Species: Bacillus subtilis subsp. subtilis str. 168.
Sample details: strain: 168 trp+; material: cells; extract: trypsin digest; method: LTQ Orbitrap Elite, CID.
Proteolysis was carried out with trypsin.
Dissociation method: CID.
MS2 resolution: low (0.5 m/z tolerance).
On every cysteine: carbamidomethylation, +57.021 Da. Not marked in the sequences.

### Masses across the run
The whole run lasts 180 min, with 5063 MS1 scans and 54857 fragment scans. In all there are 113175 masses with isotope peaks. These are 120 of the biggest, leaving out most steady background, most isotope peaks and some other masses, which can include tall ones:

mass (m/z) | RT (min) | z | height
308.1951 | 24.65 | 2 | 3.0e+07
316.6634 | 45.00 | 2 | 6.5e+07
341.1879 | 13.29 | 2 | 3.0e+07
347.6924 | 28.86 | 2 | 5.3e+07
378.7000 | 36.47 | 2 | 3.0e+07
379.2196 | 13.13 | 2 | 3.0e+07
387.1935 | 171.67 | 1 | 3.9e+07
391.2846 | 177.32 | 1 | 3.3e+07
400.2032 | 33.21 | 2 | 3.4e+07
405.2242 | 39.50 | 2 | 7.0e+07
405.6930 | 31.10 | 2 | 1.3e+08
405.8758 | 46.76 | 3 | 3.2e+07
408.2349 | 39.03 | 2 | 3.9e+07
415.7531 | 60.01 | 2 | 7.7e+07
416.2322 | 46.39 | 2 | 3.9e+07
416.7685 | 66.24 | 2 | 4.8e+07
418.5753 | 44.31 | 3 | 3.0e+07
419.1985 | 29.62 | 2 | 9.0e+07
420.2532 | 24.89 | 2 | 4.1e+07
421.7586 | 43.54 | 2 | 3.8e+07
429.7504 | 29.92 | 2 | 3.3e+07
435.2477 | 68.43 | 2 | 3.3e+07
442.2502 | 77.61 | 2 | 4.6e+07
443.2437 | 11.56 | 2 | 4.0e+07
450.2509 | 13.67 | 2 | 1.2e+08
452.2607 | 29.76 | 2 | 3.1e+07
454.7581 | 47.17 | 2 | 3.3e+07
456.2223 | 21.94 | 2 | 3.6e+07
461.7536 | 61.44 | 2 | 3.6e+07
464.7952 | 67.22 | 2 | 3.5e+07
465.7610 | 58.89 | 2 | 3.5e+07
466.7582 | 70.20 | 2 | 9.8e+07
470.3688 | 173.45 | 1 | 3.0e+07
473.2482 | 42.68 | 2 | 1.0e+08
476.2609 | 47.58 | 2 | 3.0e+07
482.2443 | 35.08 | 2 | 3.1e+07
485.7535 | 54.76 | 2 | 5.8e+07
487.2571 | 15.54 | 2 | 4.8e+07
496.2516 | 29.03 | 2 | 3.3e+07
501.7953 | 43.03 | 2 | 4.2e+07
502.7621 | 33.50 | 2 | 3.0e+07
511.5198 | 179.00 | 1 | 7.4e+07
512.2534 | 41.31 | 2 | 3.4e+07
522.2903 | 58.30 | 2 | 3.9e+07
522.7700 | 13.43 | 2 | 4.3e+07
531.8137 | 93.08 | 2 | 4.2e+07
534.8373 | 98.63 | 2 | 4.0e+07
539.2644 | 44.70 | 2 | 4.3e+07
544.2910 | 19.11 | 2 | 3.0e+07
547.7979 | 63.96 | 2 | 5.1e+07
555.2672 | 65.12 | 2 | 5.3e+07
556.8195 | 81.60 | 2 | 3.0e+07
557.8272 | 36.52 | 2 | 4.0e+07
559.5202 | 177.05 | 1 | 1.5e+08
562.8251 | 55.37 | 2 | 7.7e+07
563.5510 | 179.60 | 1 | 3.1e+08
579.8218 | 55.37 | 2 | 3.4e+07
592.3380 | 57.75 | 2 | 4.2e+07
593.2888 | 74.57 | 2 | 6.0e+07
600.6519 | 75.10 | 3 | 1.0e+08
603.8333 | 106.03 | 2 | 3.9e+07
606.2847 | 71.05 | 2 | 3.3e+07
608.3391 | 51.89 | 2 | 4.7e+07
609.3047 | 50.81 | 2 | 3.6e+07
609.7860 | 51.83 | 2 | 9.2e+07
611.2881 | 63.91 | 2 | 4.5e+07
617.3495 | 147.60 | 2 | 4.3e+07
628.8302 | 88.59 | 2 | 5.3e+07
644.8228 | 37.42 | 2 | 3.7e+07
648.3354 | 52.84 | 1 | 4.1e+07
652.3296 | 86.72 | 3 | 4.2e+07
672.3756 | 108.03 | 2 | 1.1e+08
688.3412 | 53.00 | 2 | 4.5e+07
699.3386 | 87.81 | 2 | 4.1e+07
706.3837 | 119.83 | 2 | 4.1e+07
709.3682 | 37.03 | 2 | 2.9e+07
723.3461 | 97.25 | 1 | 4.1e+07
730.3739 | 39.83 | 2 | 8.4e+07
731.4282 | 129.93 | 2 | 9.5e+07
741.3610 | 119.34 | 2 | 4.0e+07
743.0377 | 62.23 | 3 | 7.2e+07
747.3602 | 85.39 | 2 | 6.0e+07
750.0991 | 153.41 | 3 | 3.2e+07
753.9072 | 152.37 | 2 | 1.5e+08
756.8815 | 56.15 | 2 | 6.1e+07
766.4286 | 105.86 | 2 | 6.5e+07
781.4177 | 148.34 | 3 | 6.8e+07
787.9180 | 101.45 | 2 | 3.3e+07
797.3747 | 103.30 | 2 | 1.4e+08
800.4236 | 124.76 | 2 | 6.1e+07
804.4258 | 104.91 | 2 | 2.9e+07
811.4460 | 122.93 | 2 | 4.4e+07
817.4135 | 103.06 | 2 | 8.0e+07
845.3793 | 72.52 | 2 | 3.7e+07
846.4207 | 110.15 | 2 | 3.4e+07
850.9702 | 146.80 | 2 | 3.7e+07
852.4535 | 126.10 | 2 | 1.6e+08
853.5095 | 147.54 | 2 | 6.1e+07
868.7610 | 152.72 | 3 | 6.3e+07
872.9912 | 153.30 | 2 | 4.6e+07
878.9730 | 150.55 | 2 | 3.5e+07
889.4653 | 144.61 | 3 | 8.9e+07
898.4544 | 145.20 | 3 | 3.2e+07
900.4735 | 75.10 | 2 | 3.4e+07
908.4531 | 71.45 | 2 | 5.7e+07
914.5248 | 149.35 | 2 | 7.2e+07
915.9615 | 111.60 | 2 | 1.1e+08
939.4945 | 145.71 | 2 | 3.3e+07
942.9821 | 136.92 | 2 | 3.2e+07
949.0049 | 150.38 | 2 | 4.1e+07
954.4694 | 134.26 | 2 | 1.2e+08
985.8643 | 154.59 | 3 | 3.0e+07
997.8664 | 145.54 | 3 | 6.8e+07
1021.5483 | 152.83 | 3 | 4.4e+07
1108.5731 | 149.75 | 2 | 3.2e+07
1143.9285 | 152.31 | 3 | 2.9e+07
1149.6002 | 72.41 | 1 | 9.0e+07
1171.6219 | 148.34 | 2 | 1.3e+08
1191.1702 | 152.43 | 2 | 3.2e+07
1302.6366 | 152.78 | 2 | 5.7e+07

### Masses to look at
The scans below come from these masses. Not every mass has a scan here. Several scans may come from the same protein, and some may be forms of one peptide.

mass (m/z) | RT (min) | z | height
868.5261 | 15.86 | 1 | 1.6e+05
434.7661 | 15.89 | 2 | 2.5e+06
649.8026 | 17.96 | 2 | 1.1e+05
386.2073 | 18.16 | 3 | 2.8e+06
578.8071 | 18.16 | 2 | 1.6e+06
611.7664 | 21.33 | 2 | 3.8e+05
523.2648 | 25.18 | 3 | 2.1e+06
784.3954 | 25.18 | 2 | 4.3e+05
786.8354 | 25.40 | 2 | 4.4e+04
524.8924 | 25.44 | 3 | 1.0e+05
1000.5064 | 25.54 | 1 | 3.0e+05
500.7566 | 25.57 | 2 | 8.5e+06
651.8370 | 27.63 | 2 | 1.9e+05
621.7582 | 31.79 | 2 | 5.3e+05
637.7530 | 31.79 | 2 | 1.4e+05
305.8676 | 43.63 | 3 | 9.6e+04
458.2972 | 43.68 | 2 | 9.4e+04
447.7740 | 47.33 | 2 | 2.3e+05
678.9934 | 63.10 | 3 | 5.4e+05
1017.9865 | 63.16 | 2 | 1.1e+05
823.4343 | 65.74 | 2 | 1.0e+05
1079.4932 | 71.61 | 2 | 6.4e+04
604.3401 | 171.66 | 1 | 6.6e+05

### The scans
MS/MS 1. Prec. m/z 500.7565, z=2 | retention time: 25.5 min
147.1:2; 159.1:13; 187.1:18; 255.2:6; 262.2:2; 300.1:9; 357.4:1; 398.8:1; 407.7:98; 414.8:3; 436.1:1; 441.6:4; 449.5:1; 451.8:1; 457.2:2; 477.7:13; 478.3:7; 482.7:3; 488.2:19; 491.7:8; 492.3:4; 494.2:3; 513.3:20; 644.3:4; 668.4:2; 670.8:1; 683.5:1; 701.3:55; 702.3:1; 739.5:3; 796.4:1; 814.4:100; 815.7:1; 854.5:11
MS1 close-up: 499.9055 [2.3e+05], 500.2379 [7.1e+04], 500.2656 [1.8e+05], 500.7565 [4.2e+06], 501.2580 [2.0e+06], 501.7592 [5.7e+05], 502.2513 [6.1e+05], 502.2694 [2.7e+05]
Suggested sequence: SVIGRPEDQ
Conf.: 99%
From: Large ribosomal subunit protein uL30 (rpmD, P19947)
Ion assignments:
* 147.1 = y1
* 159.1 = a2
* 187.1 = b2
* 262.2 = y2
* 300.1 = b3
* 407.7 = y7²⁺
* 488.2 = y4
* 491.7 = p-H2O²⁺
* 513.3 = b5
* 644.3 = y5
* 701.3 = y6
* 702.3 = y6 isotope
* 739.5 = b7
* 796.4 = y7-H2O
* 814.4 = y7
* 854.5 = b8

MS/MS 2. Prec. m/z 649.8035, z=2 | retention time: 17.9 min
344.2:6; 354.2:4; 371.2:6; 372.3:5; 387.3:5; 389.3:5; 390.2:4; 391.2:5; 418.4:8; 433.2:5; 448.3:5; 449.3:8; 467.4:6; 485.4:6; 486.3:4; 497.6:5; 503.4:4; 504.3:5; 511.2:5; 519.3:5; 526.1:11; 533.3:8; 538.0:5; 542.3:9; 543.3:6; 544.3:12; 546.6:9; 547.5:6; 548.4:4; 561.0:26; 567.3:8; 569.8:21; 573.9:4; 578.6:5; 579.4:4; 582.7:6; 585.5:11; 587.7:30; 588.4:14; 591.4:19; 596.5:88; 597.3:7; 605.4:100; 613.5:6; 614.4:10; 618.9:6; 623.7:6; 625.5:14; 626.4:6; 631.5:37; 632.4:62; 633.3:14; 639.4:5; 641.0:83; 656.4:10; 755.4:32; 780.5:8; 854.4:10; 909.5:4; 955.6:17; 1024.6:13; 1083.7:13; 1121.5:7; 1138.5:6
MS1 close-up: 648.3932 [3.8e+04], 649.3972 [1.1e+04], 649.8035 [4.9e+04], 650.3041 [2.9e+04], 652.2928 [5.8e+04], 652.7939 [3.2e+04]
Suggested sequence: TNQTVVHEDNAA
Conf.: 99%
From: Large ribosomal subunit protein uL30 (rpmD, P19947)
Ion assignments:
* 344.2 = b3
* 519.3 = y5
* 542.3 = y10²⁺
* 544.3 = b5
* 605.4 = b11²⁺
* 625.5 = b6-H2O
* 639.4 = y6-NH3
* 641.0 = p-H2O²⁺
* 656.4 = y6
* 755.4 = y7
* 780.5 = b7
* 854.4 = y8
* 909.5 = b8
* 955.6 = y9
* 1024.6 = b9
* 1083.7 = y10
* 1121.5 = b10-NH3

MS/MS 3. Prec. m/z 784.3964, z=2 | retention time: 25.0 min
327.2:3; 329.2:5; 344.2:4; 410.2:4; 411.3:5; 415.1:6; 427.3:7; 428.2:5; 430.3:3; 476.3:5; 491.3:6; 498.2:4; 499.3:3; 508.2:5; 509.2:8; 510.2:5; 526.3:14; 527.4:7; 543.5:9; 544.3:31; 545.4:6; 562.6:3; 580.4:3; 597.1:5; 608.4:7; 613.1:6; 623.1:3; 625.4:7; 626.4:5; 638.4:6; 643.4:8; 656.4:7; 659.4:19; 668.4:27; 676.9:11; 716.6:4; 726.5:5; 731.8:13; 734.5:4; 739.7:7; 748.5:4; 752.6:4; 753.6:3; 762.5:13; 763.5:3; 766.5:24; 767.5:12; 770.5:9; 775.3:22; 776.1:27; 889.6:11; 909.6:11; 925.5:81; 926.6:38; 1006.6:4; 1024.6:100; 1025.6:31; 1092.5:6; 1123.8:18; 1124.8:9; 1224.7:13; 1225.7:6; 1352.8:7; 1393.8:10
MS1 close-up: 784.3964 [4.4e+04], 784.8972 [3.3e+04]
Compared with scan 2, the neutral mass is about 269.19 Da heavier. The peaks in common include scan 2's b3 and b8. Moved by the same mass: scan 2's y6 to 925.5 (y8 here), y7 to 1024.6 (y9 here), y8 to 1123.8 (y10 here), y9 to 1224.7 (y11 here), y10 to 1352.8 (y12 here).
Suggested sequence: TNQTVVHEDNAAIR
Conf.: 99%
From: Large ribosomal subunit protein uL30 (rpmD, P19947)
Ion assignments:
* 327.2 = b3-NH3
* 344.2 = b3
* 427.3 = b4-H2O
* 430.3 = y4
* 526.3 = b5-H2O
* 544.3 = b5 or y5
* 613.1 = y11²⁺
* 625.4 = b6-H2O
* 643.4 = b6
* 659.4 = y6
* 676.9 = y12²⁺
* 762.5 = b7-H2O
* 770.5 = y7-H2O
* 775.3 = p-H2O²⁺
* 909.6 = b8
* 925.5 = y8
* 926.6 = y8 isotope
* 1024.6 = y9
* 1025.6 = y9 isotope
* 1123.8 = y10
* 1124.8 = y10 isotope
* 1224.7 = y11
* 1225.7 = y11 isotope
* 1352.8 = y12
* 1393.8 = b13

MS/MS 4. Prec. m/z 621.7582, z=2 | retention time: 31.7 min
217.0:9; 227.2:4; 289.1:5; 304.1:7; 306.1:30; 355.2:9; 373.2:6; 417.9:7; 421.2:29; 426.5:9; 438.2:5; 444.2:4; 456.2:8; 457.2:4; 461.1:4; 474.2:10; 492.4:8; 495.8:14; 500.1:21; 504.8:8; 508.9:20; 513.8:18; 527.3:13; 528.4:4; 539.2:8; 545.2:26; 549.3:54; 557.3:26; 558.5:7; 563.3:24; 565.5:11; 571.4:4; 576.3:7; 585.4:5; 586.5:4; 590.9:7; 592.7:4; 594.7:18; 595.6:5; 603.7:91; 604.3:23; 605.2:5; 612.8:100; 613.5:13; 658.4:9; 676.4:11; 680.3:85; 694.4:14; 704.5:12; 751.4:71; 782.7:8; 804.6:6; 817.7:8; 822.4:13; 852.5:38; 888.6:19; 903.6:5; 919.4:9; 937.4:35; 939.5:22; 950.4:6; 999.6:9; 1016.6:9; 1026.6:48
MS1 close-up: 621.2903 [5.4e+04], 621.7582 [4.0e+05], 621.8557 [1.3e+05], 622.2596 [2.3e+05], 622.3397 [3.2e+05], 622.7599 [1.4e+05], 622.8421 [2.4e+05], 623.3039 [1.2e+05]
Suggested sequence: TDSSTAMQDMR
Conf.: 99%
From: Uncharacterized protein YtxH (ytxH, P40780)
Ion assignments:
* 217.0 = b2
* 289.1 = y2-NH3
* 304.1 = b3
* 306.1 = y2
* 373.2 = b4-H2O
* 421.2 = y3
* 474.2 = b5-H2O
* 513.8 = y9²⁺
* 549.3 = y4
* 563.3 = b6
* 571.4 = y10²⁺
* 612.8 = p-H2O²⁺
* 676.4 = b7-H2O
* 680.3 = y5
* 694.4 = b7
* 751.4 = y6
* 822.4 = b8
* 852.5 = y7
* 919.4 = b9-H2O
* 937.4 = b9
* 939.5 = y8
* 1026.6 = y9

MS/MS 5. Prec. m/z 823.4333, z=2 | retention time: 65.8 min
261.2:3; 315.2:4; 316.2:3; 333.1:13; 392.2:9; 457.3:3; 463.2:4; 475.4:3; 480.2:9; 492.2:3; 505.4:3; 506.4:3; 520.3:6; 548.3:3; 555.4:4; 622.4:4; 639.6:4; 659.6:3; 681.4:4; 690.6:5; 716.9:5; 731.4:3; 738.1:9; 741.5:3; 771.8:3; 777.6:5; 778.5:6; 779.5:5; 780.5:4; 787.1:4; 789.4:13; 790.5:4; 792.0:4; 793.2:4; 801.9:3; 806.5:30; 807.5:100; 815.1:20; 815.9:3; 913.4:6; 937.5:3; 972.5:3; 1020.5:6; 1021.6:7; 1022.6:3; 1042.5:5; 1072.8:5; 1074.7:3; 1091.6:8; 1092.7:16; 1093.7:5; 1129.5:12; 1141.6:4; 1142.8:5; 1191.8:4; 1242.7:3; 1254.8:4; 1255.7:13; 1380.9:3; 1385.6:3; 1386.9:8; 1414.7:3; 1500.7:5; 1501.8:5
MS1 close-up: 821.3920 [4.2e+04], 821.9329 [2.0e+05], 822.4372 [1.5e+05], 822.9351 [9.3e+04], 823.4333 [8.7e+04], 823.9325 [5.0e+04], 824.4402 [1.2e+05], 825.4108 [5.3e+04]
Suggested sequence: ITQLVADQSGQIMNK
Conf.: 90%
From: Uncharacterized protein YtxH (ytxH, P40780)
Ion assignments:
* 261.2 = y2
* 315.2 = a3
* 392.2 = y3
* 505.4 = y4
* 555.4 = b5
* 690.6 = y6
* 741.5 = b7
* 777.6 = y7
* 1020.5 = y9
* 1074.7 = y10-NH3
* 1091.6 = y10
* 1141.6 = b11
* 1254.8 = b12
* 1385.6 = b13
* 1414.7 = y13-NH3

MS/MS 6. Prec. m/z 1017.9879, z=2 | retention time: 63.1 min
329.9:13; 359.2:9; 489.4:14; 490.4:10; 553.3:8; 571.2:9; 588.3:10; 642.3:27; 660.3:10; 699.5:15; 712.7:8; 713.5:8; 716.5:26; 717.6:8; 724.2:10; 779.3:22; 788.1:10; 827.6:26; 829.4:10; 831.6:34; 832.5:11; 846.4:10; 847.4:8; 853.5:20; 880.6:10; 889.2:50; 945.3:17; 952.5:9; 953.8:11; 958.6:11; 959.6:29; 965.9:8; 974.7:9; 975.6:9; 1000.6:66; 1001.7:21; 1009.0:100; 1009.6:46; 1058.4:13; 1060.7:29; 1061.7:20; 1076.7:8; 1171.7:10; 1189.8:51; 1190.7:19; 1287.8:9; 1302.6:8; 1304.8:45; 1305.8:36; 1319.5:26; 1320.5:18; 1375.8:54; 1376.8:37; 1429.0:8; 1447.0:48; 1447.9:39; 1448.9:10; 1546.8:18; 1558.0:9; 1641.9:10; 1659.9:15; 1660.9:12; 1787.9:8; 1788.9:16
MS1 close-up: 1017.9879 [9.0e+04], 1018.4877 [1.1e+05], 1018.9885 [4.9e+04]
Suggested sequence: EEAMQAADETKDQVLQTK
Conf.: 99%
From: Uncharacterized protein YtxH (ytxH, P40780)
Ion assignments:
* 489.4 = y4
* 588.3 = y5
* 642.3 = b6-H2O
* 660.3 = b6
* 699.5 = y6-NH3
* 716.5 = y6
* 717.6 = y6 isotope
* 724.2 = y13²⁺
* 788.1 = y14²⁺
* 829.4 = b8-NH3
* 831.6 = y7
* 832.5 = y7 isotope
* 846.4 = b8
* 853.5 = y15²⁺
* 889.2 = y16²⁺
* 953.8 = y17²⁺
* 958.6 = b9-NH3
* 959.6 = y8
* 975.6 = b9
* 1009.0 = p-H2O²⁺
* 1058.4 = b10-H2O
* 1060.7 = y9
* 1061.7 = y9 isotope
* 1076.7 = b10
* 1171.7 = y10-H2O
* 1189.8 = y10
* 1190.7 = y10 isotope
* 1287.8 = y11-NH3
* 1302.6 = b12-NH3
* 1304.8 = y11
* 1305.8 = y11 isotope
* 1319.5 = b12
* 1320.5 = b12 isotope
* 1375.8 = y12
* 1376.8 = y12 isotope
* 1447.0 = y13
* 1447.9 = y13 isotope
* 1546.8 = b14
* 1641.9 = b15-H2O
* 1659.9 = b15
* 1660.9 = b15 isotope
* 1787.9 = b16

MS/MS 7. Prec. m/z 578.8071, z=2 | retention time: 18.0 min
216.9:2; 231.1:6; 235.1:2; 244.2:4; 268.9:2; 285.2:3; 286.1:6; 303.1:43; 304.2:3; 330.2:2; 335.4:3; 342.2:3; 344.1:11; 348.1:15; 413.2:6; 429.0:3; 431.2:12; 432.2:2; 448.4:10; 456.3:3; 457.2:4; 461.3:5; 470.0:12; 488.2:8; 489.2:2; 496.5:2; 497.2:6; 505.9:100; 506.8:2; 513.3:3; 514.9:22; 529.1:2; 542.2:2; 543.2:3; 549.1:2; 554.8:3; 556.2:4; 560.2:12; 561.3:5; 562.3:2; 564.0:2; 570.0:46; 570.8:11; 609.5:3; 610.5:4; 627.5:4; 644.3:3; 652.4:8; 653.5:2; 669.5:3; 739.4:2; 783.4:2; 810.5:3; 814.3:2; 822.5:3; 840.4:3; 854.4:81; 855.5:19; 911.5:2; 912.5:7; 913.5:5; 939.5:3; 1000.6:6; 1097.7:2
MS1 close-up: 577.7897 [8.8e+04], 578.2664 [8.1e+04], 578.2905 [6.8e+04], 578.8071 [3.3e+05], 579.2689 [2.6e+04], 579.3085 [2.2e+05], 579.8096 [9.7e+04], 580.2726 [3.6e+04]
Compared with scan 1, this peptide measures about 156.10 Da heavier. Recurring here: scan 1's b5, b7 and b8. Moved by the same mass: that scan's y1 to 303.1 (y2 here), y4 to 644.3 (y5 here).
Suggested sequence: SVIGRPEDQR
Conf.: 95%
From: Large ribosomal subunit protein uL30 (rpmD, P19947)
Ion assignments:
* 285.2 = y2-H2O
* 286.1 = y2-NH3
* 303.1 = y2
* 513.3 = b5
* 570.0 = p-H2O²⁺
* 610.5 = b6
* 644.3 = y5
* 739.4 = b7
* 783.4 = y6-NH3
* 840.4 = y7-NH3
* 854.4 = b8
* 855.5 = b8 isotope

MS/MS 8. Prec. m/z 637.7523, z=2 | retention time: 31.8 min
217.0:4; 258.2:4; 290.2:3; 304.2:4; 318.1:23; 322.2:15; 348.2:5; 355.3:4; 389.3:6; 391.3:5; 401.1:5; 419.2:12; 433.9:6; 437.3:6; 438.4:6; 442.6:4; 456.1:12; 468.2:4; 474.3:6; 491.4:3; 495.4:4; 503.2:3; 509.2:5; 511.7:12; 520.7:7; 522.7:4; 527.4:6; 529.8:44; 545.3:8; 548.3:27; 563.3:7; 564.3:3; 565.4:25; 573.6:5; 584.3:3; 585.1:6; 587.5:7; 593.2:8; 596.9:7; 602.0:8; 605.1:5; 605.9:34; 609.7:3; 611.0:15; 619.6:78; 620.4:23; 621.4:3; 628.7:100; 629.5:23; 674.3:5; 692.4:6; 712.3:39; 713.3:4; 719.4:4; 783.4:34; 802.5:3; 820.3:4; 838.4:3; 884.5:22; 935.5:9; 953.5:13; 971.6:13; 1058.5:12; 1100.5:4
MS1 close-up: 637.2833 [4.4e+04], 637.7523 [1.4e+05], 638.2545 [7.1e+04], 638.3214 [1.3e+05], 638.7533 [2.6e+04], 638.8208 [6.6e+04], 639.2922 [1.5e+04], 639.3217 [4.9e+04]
Against scan 4, the neutral mass is about 31.99 Da heavier. Recurring here: scan 4's b2 and b6. Shifted by that mass: that scan's y5 to 712.3, y6 to 783.4, y7 to 884.5, y8 to 971.6, y9 to 1058.5.
Suggested sequence: TDSSTAM[+15.9949]QDM[+15.9949]R
Conf.: 99%
From: Uncharacterized protein YtxH (ytxH, P40780)
Ion assignments:
* 217.0 = b2
* 322.2 = y2
* 391.3 = b4
* 419.2 = y3-H2O
* 437.3 = y3
* 474.3 = b5-H2O
* 529.8 = y9²⁺
* 545.3 = b6-H2O
* 548.3 = y4-NH3
* 563.3 = b6
* 564.3 = b6 isotope
* 565.4 = y4
* 628.7 = p-H2O²⁺
* 692.4 = b7-H2O
* 712.3 = y5
* 713.3 = y5 isotope
* 783.4 = y6
* 838.4 = b8
* 884.5 = y7
* 935.5 = b9-H2O
* 953.5 = b9
* 971.6 = y8
* 1058.5 = y9
* 1100.5 = b10

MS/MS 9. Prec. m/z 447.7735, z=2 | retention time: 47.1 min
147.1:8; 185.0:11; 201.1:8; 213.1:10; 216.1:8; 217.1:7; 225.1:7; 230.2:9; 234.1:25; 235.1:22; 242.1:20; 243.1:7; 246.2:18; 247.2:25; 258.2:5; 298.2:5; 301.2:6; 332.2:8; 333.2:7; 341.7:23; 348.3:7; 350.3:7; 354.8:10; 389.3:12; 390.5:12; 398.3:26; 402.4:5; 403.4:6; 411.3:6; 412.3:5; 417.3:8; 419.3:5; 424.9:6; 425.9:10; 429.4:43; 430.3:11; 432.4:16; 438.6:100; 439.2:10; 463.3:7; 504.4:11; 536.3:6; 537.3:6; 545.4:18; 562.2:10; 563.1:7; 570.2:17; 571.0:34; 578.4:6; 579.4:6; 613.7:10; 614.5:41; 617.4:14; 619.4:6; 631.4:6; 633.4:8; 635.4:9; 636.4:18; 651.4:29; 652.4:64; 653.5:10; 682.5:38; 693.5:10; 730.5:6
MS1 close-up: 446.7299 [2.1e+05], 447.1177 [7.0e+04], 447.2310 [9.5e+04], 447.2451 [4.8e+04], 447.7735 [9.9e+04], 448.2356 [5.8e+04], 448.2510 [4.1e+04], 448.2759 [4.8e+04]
Suggested sequence: [+26.0157]-VSHLVSVK
Conf.: 50%
From: Large ribosomal subunit protein uL30 (rpmD, P19947), if the peptide is right
Ion assignments:
* 147.1 = y1
* 185.0 = a2
* 213.1 = b2
* 246.2 = y2
* 332.2 = b3-H2O
* 341.7 = y6²⁺
* 350.3 = b3
* 432.4 = y4
* 438.6 = p-H2O²⁺
* 463.3 = b4
* 545.4 = y5
* 562.2 = b5
* 631.4 = b6-H2O
* 682.5 = y6
* 730.5 = b7-H2O

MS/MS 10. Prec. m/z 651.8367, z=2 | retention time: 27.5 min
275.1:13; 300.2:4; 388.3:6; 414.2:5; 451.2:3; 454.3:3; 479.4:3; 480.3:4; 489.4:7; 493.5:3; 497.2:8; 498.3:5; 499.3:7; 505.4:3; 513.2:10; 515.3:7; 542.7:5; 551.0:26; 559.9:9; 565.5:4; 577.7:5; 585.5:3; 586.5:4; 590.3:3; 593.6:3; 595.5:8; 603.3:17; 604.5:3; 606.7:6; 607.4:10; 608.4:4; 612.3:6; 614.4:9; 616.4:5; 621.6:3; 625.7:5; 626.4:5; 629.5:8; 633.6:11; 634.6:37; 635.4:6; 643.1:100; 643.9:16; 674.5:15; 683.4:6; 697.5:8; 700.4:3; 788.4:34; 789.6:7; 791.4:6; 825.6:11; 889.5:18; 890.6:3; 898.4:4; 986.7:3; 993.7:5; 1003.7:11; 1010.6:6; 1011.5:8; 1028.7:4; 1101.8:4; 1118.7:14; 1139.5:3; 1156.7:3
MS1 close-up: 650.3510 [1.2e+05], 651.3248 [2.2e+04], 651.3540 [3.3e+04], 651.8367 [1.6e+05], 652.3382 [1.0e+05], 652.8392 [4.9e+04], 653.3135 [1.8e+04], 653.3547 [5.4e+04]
Suggested sequence: LADNTNANTIGAK
Conf.: 99%
From: General stress protein 17M (yflT, P80241)
Ion assignments:
* 275.1 = y3
* 300.2 = b3
* 388.3 = y4
* 414.2 = b4
* 489.4 = y5
* 497.2 = b5-H2O
* 515.3 = b5
* 551.0 = y11-H2O²⁺
* 559.9 = y11²⁺
* 603.3 = y6
* 604.5 = y6 isotope
* 612.3 = b6-NH3
* 643.1 = p-H2O²⁺
* 674.5 = y7
* 683.4 = b7-NH3
* 700.4 = b7
* 788.4 = y8
* 789.6 = y8 isotope
* 889.5 = y9
* 890.6 = y9 isotope
* 898.4 = b9-NH3
* 1003.7 = y10
* 1011.5 = b10-NH3
* 1118.7 = y11
* 1139.5 = b12-NH3
* 1156.7 = b12

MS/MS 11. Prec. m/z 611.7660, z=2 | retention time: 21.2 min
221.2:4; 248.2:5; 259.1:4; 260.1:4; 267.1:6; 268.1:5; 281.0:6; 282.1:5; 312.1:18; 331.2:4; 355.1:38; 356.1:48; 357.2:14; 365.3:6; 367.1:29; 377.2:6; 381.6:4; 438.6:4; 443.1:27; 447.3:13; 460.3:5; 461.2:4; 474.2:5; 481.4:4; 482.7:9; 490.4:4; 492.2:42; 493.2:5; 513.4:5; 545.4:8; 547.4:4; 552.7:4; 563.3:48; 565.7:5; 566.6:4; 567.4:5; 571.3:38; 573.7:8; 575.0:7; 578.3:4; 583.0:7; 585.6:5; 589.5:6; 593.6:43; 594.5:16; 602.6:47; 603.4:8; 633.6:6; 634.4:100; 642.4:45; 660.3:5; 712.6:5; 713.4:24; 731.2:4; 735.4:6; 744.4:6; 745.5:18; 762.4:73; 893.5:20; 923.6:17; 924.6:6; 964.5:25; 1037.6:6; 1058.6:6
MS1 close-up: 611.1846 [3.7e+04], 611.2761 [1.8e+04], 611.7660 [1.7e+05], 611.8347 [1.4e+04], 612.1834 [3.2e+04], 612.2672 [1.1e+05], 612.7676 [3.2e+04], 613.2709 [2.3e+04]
Compared with scan 6, the neutral mass is about 812.44 Da lighter. The peaks in common include that scan's b6. Moved by the same mass: that scan's y9 to 248.2 (y2 here), y10 to 377.2 (y3 here), y11 to 492.2 (y4 here), y12 to 563.3 (y5 here), y13 to 634.4 (y6 here).
Suggested sequence: EEAMQAADETK
Conf.: 99%
From: Uncharacterized protein YtxH (ytxH, P40780)
Ion assignments:
* 248.2 = y2
* 259.1 = b2
* 312.1 = b3-H2O
* 377.2 = y3
* 443.1 = b4-H2O
* 447.3 = y8²⁺
* 461.2 = b4
* 482.7 = y9²⁺
* 492.2 = y4
* 493.2 = y4 isotope
* 545.4 = y5-H2O
* 547.4 = y10²⁺
* 563.3 = y5
* 571.3 = b5-H2O
* 602.6 = p-H2O²⁺
* 634.4 = y6
* 642.4 = b6-H2O
* 660.3 = b6
* 713.4 = b7-H2O
* 744.4 = y7-H2O
* 745.5 = y7-NH3
* 762.4 = y7
* 893.5 = y8
* 964.5 = y9
* 1058.6 = b10-H2O

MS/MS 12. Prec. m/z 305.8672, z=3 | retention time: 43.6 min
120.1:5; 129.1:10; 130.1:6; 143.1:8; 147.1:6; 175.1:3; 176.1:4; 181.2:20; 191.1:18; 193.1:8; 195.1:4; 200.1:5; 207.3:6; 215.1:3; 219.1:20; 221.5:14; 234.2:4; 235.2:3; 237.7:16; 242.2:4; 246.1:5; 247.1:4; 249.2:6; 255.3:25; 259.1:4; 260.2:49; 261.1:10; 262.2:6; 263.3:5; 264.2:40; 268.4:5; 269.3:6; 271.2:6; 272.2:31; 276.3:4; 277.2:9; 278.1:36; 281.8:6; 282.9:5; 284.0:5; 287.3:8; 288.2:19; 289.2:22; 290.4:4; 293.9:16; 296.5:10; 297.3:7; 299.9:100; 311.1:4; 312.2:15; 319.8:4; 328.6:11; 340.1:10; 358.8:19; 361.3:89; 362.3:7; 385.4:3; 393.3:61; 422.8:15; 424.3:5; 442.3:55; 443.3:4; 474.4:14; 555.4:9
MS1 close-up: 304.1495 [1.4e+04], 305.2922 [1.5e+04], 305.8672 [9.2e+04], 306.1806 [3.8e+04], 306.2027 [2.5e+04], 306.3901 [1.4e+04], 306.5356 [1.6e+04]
Suggested sequence: AKLEITLK
Conf.: 99%
From: Large ribosomal subunit protein uL30 (rpmD, P19947)
Ion assignments:
* 129.1 = y1-H2O
* 147.1 = y1
* 181.2 = y3²⁺
* 200.1 = b2
* 221.5 = b4²⁺
* 237.7 = y4²⁺
* 260.2 = y2
* 278.1 = b5²⁺
* 299.9 = p-H2O³⁺
* 328.6 = b6²⁺
* 358.8 = y6²⁺
* 361.3 = y3
* 362.3 = y3 isotope
* 422.8 = y7²⁺
* 442.3 = b4
* 443.3 = b4 isotope
* 474.4 = y4
* 555.4 = b5

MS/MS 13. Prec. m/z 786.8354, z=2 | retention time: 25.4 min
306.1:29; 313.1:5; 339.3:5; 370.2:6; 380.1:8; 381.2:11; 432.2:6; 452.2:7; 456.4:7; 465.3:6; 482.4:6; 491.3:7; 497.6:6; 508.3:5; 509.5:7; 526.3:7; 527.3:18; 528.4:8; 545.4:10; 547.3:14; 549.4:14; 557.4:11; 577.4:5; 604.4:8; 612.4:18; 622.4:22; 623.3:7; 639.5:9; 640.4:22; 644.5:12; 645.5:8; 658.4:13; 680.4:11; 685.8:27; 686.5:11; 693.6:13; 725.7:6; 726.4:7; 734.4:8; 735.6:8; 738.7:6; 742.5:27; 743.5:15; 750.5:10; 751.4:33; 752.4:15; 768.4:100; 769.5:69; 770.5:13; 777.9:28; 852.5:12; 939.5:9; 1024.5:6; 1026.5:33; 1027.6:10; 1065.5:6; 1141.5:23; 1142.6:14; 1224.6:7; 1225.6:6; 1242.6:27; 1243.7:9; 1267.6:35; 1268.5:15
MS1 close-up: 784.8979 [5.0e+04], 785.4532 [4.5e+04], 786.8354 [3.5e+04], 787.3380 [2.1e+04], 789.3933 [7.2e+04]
Compared with scan 4, this peptide measures about 330.15 Da heavier. The peaks in common include that scan's y2, y4, y5, y6, y7, y8 and y9. Shifted by that mass: scan 4's b2 to 547.3 (b5 here), b7 to 1024.5 (b10 here), b9 to 1267.6 (b12 here).
Suggested sequence: SDKTDSSTAMQDMR
Conf.: 99%
From: Uncharacterized protein YtxH (ytxH, P40780)
Ion assignments:
* 306.1 = y2
* 432.2 = b4
* 547.3 = b5
* 549.4 = y4
* 680.4 = y5
* 734.4 = y6-NH3 or y13-H2O²⁺
* 751.4 = y6
* 752.4 = y6 isotope
* 777.9 = p-H2O²⁺
* 852.5 = y7
* 939.5 = y8
* 1024.5 = b10
* 1026.5 = y9
* 1027.6 = y9 isotope
* 1141.5 = y10
* 1142.6 = y10 isotope
* 1224.6 = y11-H2O
* 1242.6 = y11
* 1243.7 = y11 isotope
* 1267.6 = b12
* 1268.5 = b12 isotope

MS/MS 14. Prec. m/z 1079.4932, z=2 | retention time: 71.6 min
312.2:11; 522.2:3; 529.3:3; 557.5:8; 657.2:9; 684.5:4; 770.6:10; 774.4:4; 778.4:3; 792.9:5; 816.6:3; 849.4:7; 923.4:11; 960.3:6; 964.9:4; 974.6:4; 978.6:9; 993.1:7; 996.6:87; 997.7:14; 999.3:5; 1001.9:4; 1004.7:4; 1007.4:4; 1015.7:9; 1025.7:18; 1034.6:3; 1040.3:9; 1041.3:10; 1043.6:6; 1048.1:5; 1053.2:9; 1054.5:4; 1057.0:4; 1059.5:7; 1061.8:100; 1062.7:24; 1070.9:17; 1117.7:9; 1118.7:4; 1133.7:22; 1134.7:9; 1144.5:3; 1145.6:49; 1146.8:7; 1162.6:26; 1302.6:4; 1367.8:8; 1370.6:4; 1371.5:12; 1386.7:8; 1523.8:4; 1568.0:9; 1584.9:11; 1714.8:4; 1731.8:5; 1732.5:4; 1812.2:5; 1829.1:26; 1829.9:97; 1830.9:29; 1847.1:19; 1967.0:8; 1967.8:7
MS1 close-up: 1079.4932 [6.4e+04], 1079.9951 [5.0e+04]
Suggested sequence: QGQFLGCSFHPELTEDHR
Conf.: 99%
From: Pyridoxal 5'-phosphate synthase subunit PdxT (pdxT, P37528)
Ion assignments:
* 312.2 = y2
* 557.5 = b5-NH3
* 684.5 = y11²⁺
* 770.6 = y6
* 774.4 = b7-NH3
* 923.4 = y15²⁺
* 978.6 = y8-H2O
* 996.6 = y8
* 997.7 = y8 isotope
* 1015.7 = y17²⁺
* 1025.7 = b9
* 1070.9 = p-H2O²⁺
* 1133.7 = y9
* 1134.7 = y9 isotope
* 1144.5 = b10-H2O
* 1145.6 = b10-NH3
* 1146.8 = b10-NH3 isotope
* 1162.6 = b10
* 1367.8 = y11
* 1370.6 = b12-H2O
* 1584.9 = y13
* 1714.8 = b15-NH3
* 1829.9 = b16-NH3
* 1830.9 = b16-NH3 isotope
* 1847.1 = b16
* 1967.0 = b17-NH3
* 1967.8 = b17-NH3 isotope

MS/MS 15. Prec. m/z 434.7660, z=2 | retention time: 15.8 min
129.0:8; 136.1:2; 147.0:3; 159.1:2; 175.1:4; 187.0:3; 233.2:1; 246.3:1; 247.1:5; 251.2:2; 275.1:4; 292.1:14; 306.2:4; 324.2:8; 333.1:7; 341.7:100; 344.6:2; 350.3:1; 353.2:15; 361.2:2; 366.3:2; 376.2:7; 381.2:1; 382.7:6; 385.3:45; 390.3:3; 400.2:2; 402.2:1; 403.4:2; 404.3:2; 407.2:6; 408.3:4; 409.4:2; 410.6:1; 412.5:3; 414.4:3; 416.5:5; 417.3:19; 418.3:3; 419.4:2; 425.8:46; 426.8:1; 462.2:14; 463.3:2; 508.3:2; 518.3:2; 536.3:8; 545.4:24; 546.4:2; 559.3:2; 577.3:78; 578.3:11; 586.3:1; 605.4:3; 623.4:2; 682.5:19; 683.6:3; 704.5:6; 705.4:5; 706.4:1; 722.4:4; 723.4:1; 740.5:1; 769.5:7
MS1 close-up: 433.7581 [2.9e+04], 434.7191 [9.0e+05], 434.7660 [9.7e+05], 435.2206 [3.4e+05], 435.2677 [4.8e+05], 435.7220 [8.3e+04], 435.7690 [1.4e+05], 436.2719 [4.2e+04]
Suggested sequence: VSHLVSVK
Conf.: 99%
From: Large ribosomal subunit protein uL30 (rpmD, P19947)
Ion assignments:
* 129.0 = y1-H2O
* 147.0 = y1
* 159.1 = a2
* 187.0 = b2
* 306.2 = b3-H2O
* 324.2 = b3
* 333.1 = y3
* 341.7 = y6²⁺
* 385.3 = y7²⁺
* 414.4 = y4-H2O
* 425.8 = p-H2O²⁺
* 536.3 = b5
* 545.4 = y5
* 546.4 = y5 isotope
* 605.4 = b6-H2O
* 623.4 = b6
* 682.5 = y6
* 683.6 = y6 isotope
* 704.5 = b7-H2O
* 722.4 = b7
* 723.4 = b7 isotope
* 769.5 = y7

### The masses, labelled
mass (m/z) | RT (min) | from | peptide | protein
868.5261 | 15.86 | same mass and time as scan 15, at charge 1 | VSHLVSVK | rpmD
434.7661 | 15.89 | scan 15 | VSHLVSVK | rpmD
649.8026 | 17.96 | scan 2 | TNQTVVHEDNAA | rpmD
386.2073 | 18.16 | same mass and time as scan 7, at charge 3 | SVIGRPEDQR | rpmD
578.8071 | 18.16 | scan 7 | SVIGRPEDQR | rpmD
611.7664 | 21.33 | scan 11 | EEAMQAADETK | ytxH
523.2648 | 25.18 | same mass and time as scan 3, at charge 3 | TNQTVVHEDNAAIR | rpmD
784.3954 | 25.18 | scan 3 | TNQTVVHEDNAAIR | rpmD
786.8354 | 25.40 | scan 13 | SDKTDSSTAMQDMR | ytxH
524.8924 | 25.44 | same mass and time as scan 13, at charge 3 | SDKTDSSTAMQDMR | ytxH
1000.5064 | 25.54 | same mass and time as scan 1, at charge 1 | SVIGRPEDQ | rpmD
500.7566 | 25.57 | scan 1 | SVIGRPEDQ | rpmD
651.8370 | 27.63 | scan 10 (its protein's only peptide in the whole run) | LADNTNANTIGAK | yflT (rests on one peptide)
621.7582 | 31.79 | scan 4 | TDSSTAMQDMR | ytxH
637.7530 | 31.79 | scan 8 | TDSSTAM[+15.9949]QDM[+15.9949]R | ytxH
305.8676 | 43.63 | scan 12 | AKLEITLK | rpmD
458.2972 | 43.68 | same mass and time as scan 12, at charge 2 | AKLEITLK | rpmD
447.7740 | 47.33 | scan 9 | [+26.0157]-VSHLVSVK (uncertain) | rpmD, if the peptide is right
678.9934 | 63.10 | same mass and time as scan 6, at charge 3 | EEAMQAADETKDQVLQTK | ytxH
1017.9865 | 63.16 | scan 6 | EEAMQAADETKDQVLQTK | ytxH
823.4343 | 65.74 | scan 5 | ITQLVADQSGQIMNK | ytxH
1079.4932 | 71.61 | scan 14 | QGQFLGCSFHPELTEDHR | pdxT
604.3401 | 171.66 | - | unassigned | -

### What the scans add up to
- Scans 1, 2, 3, 7, 12 and 15: 6 peptides of Large ribosomal subunit protein uL30 (rpmD, P19947). These scans cover residues 2-9, 11-20, 31-44 and 50-57 of its 59 residues. Scan 9 may belong here too.
- Scans 4, 5, 6, 8, 11 and 13: 5 peptides of Uncharacterized protein YtxH (ytxH, P40780). These scans cover residues 77-91 and 101-132 of its 151 residues.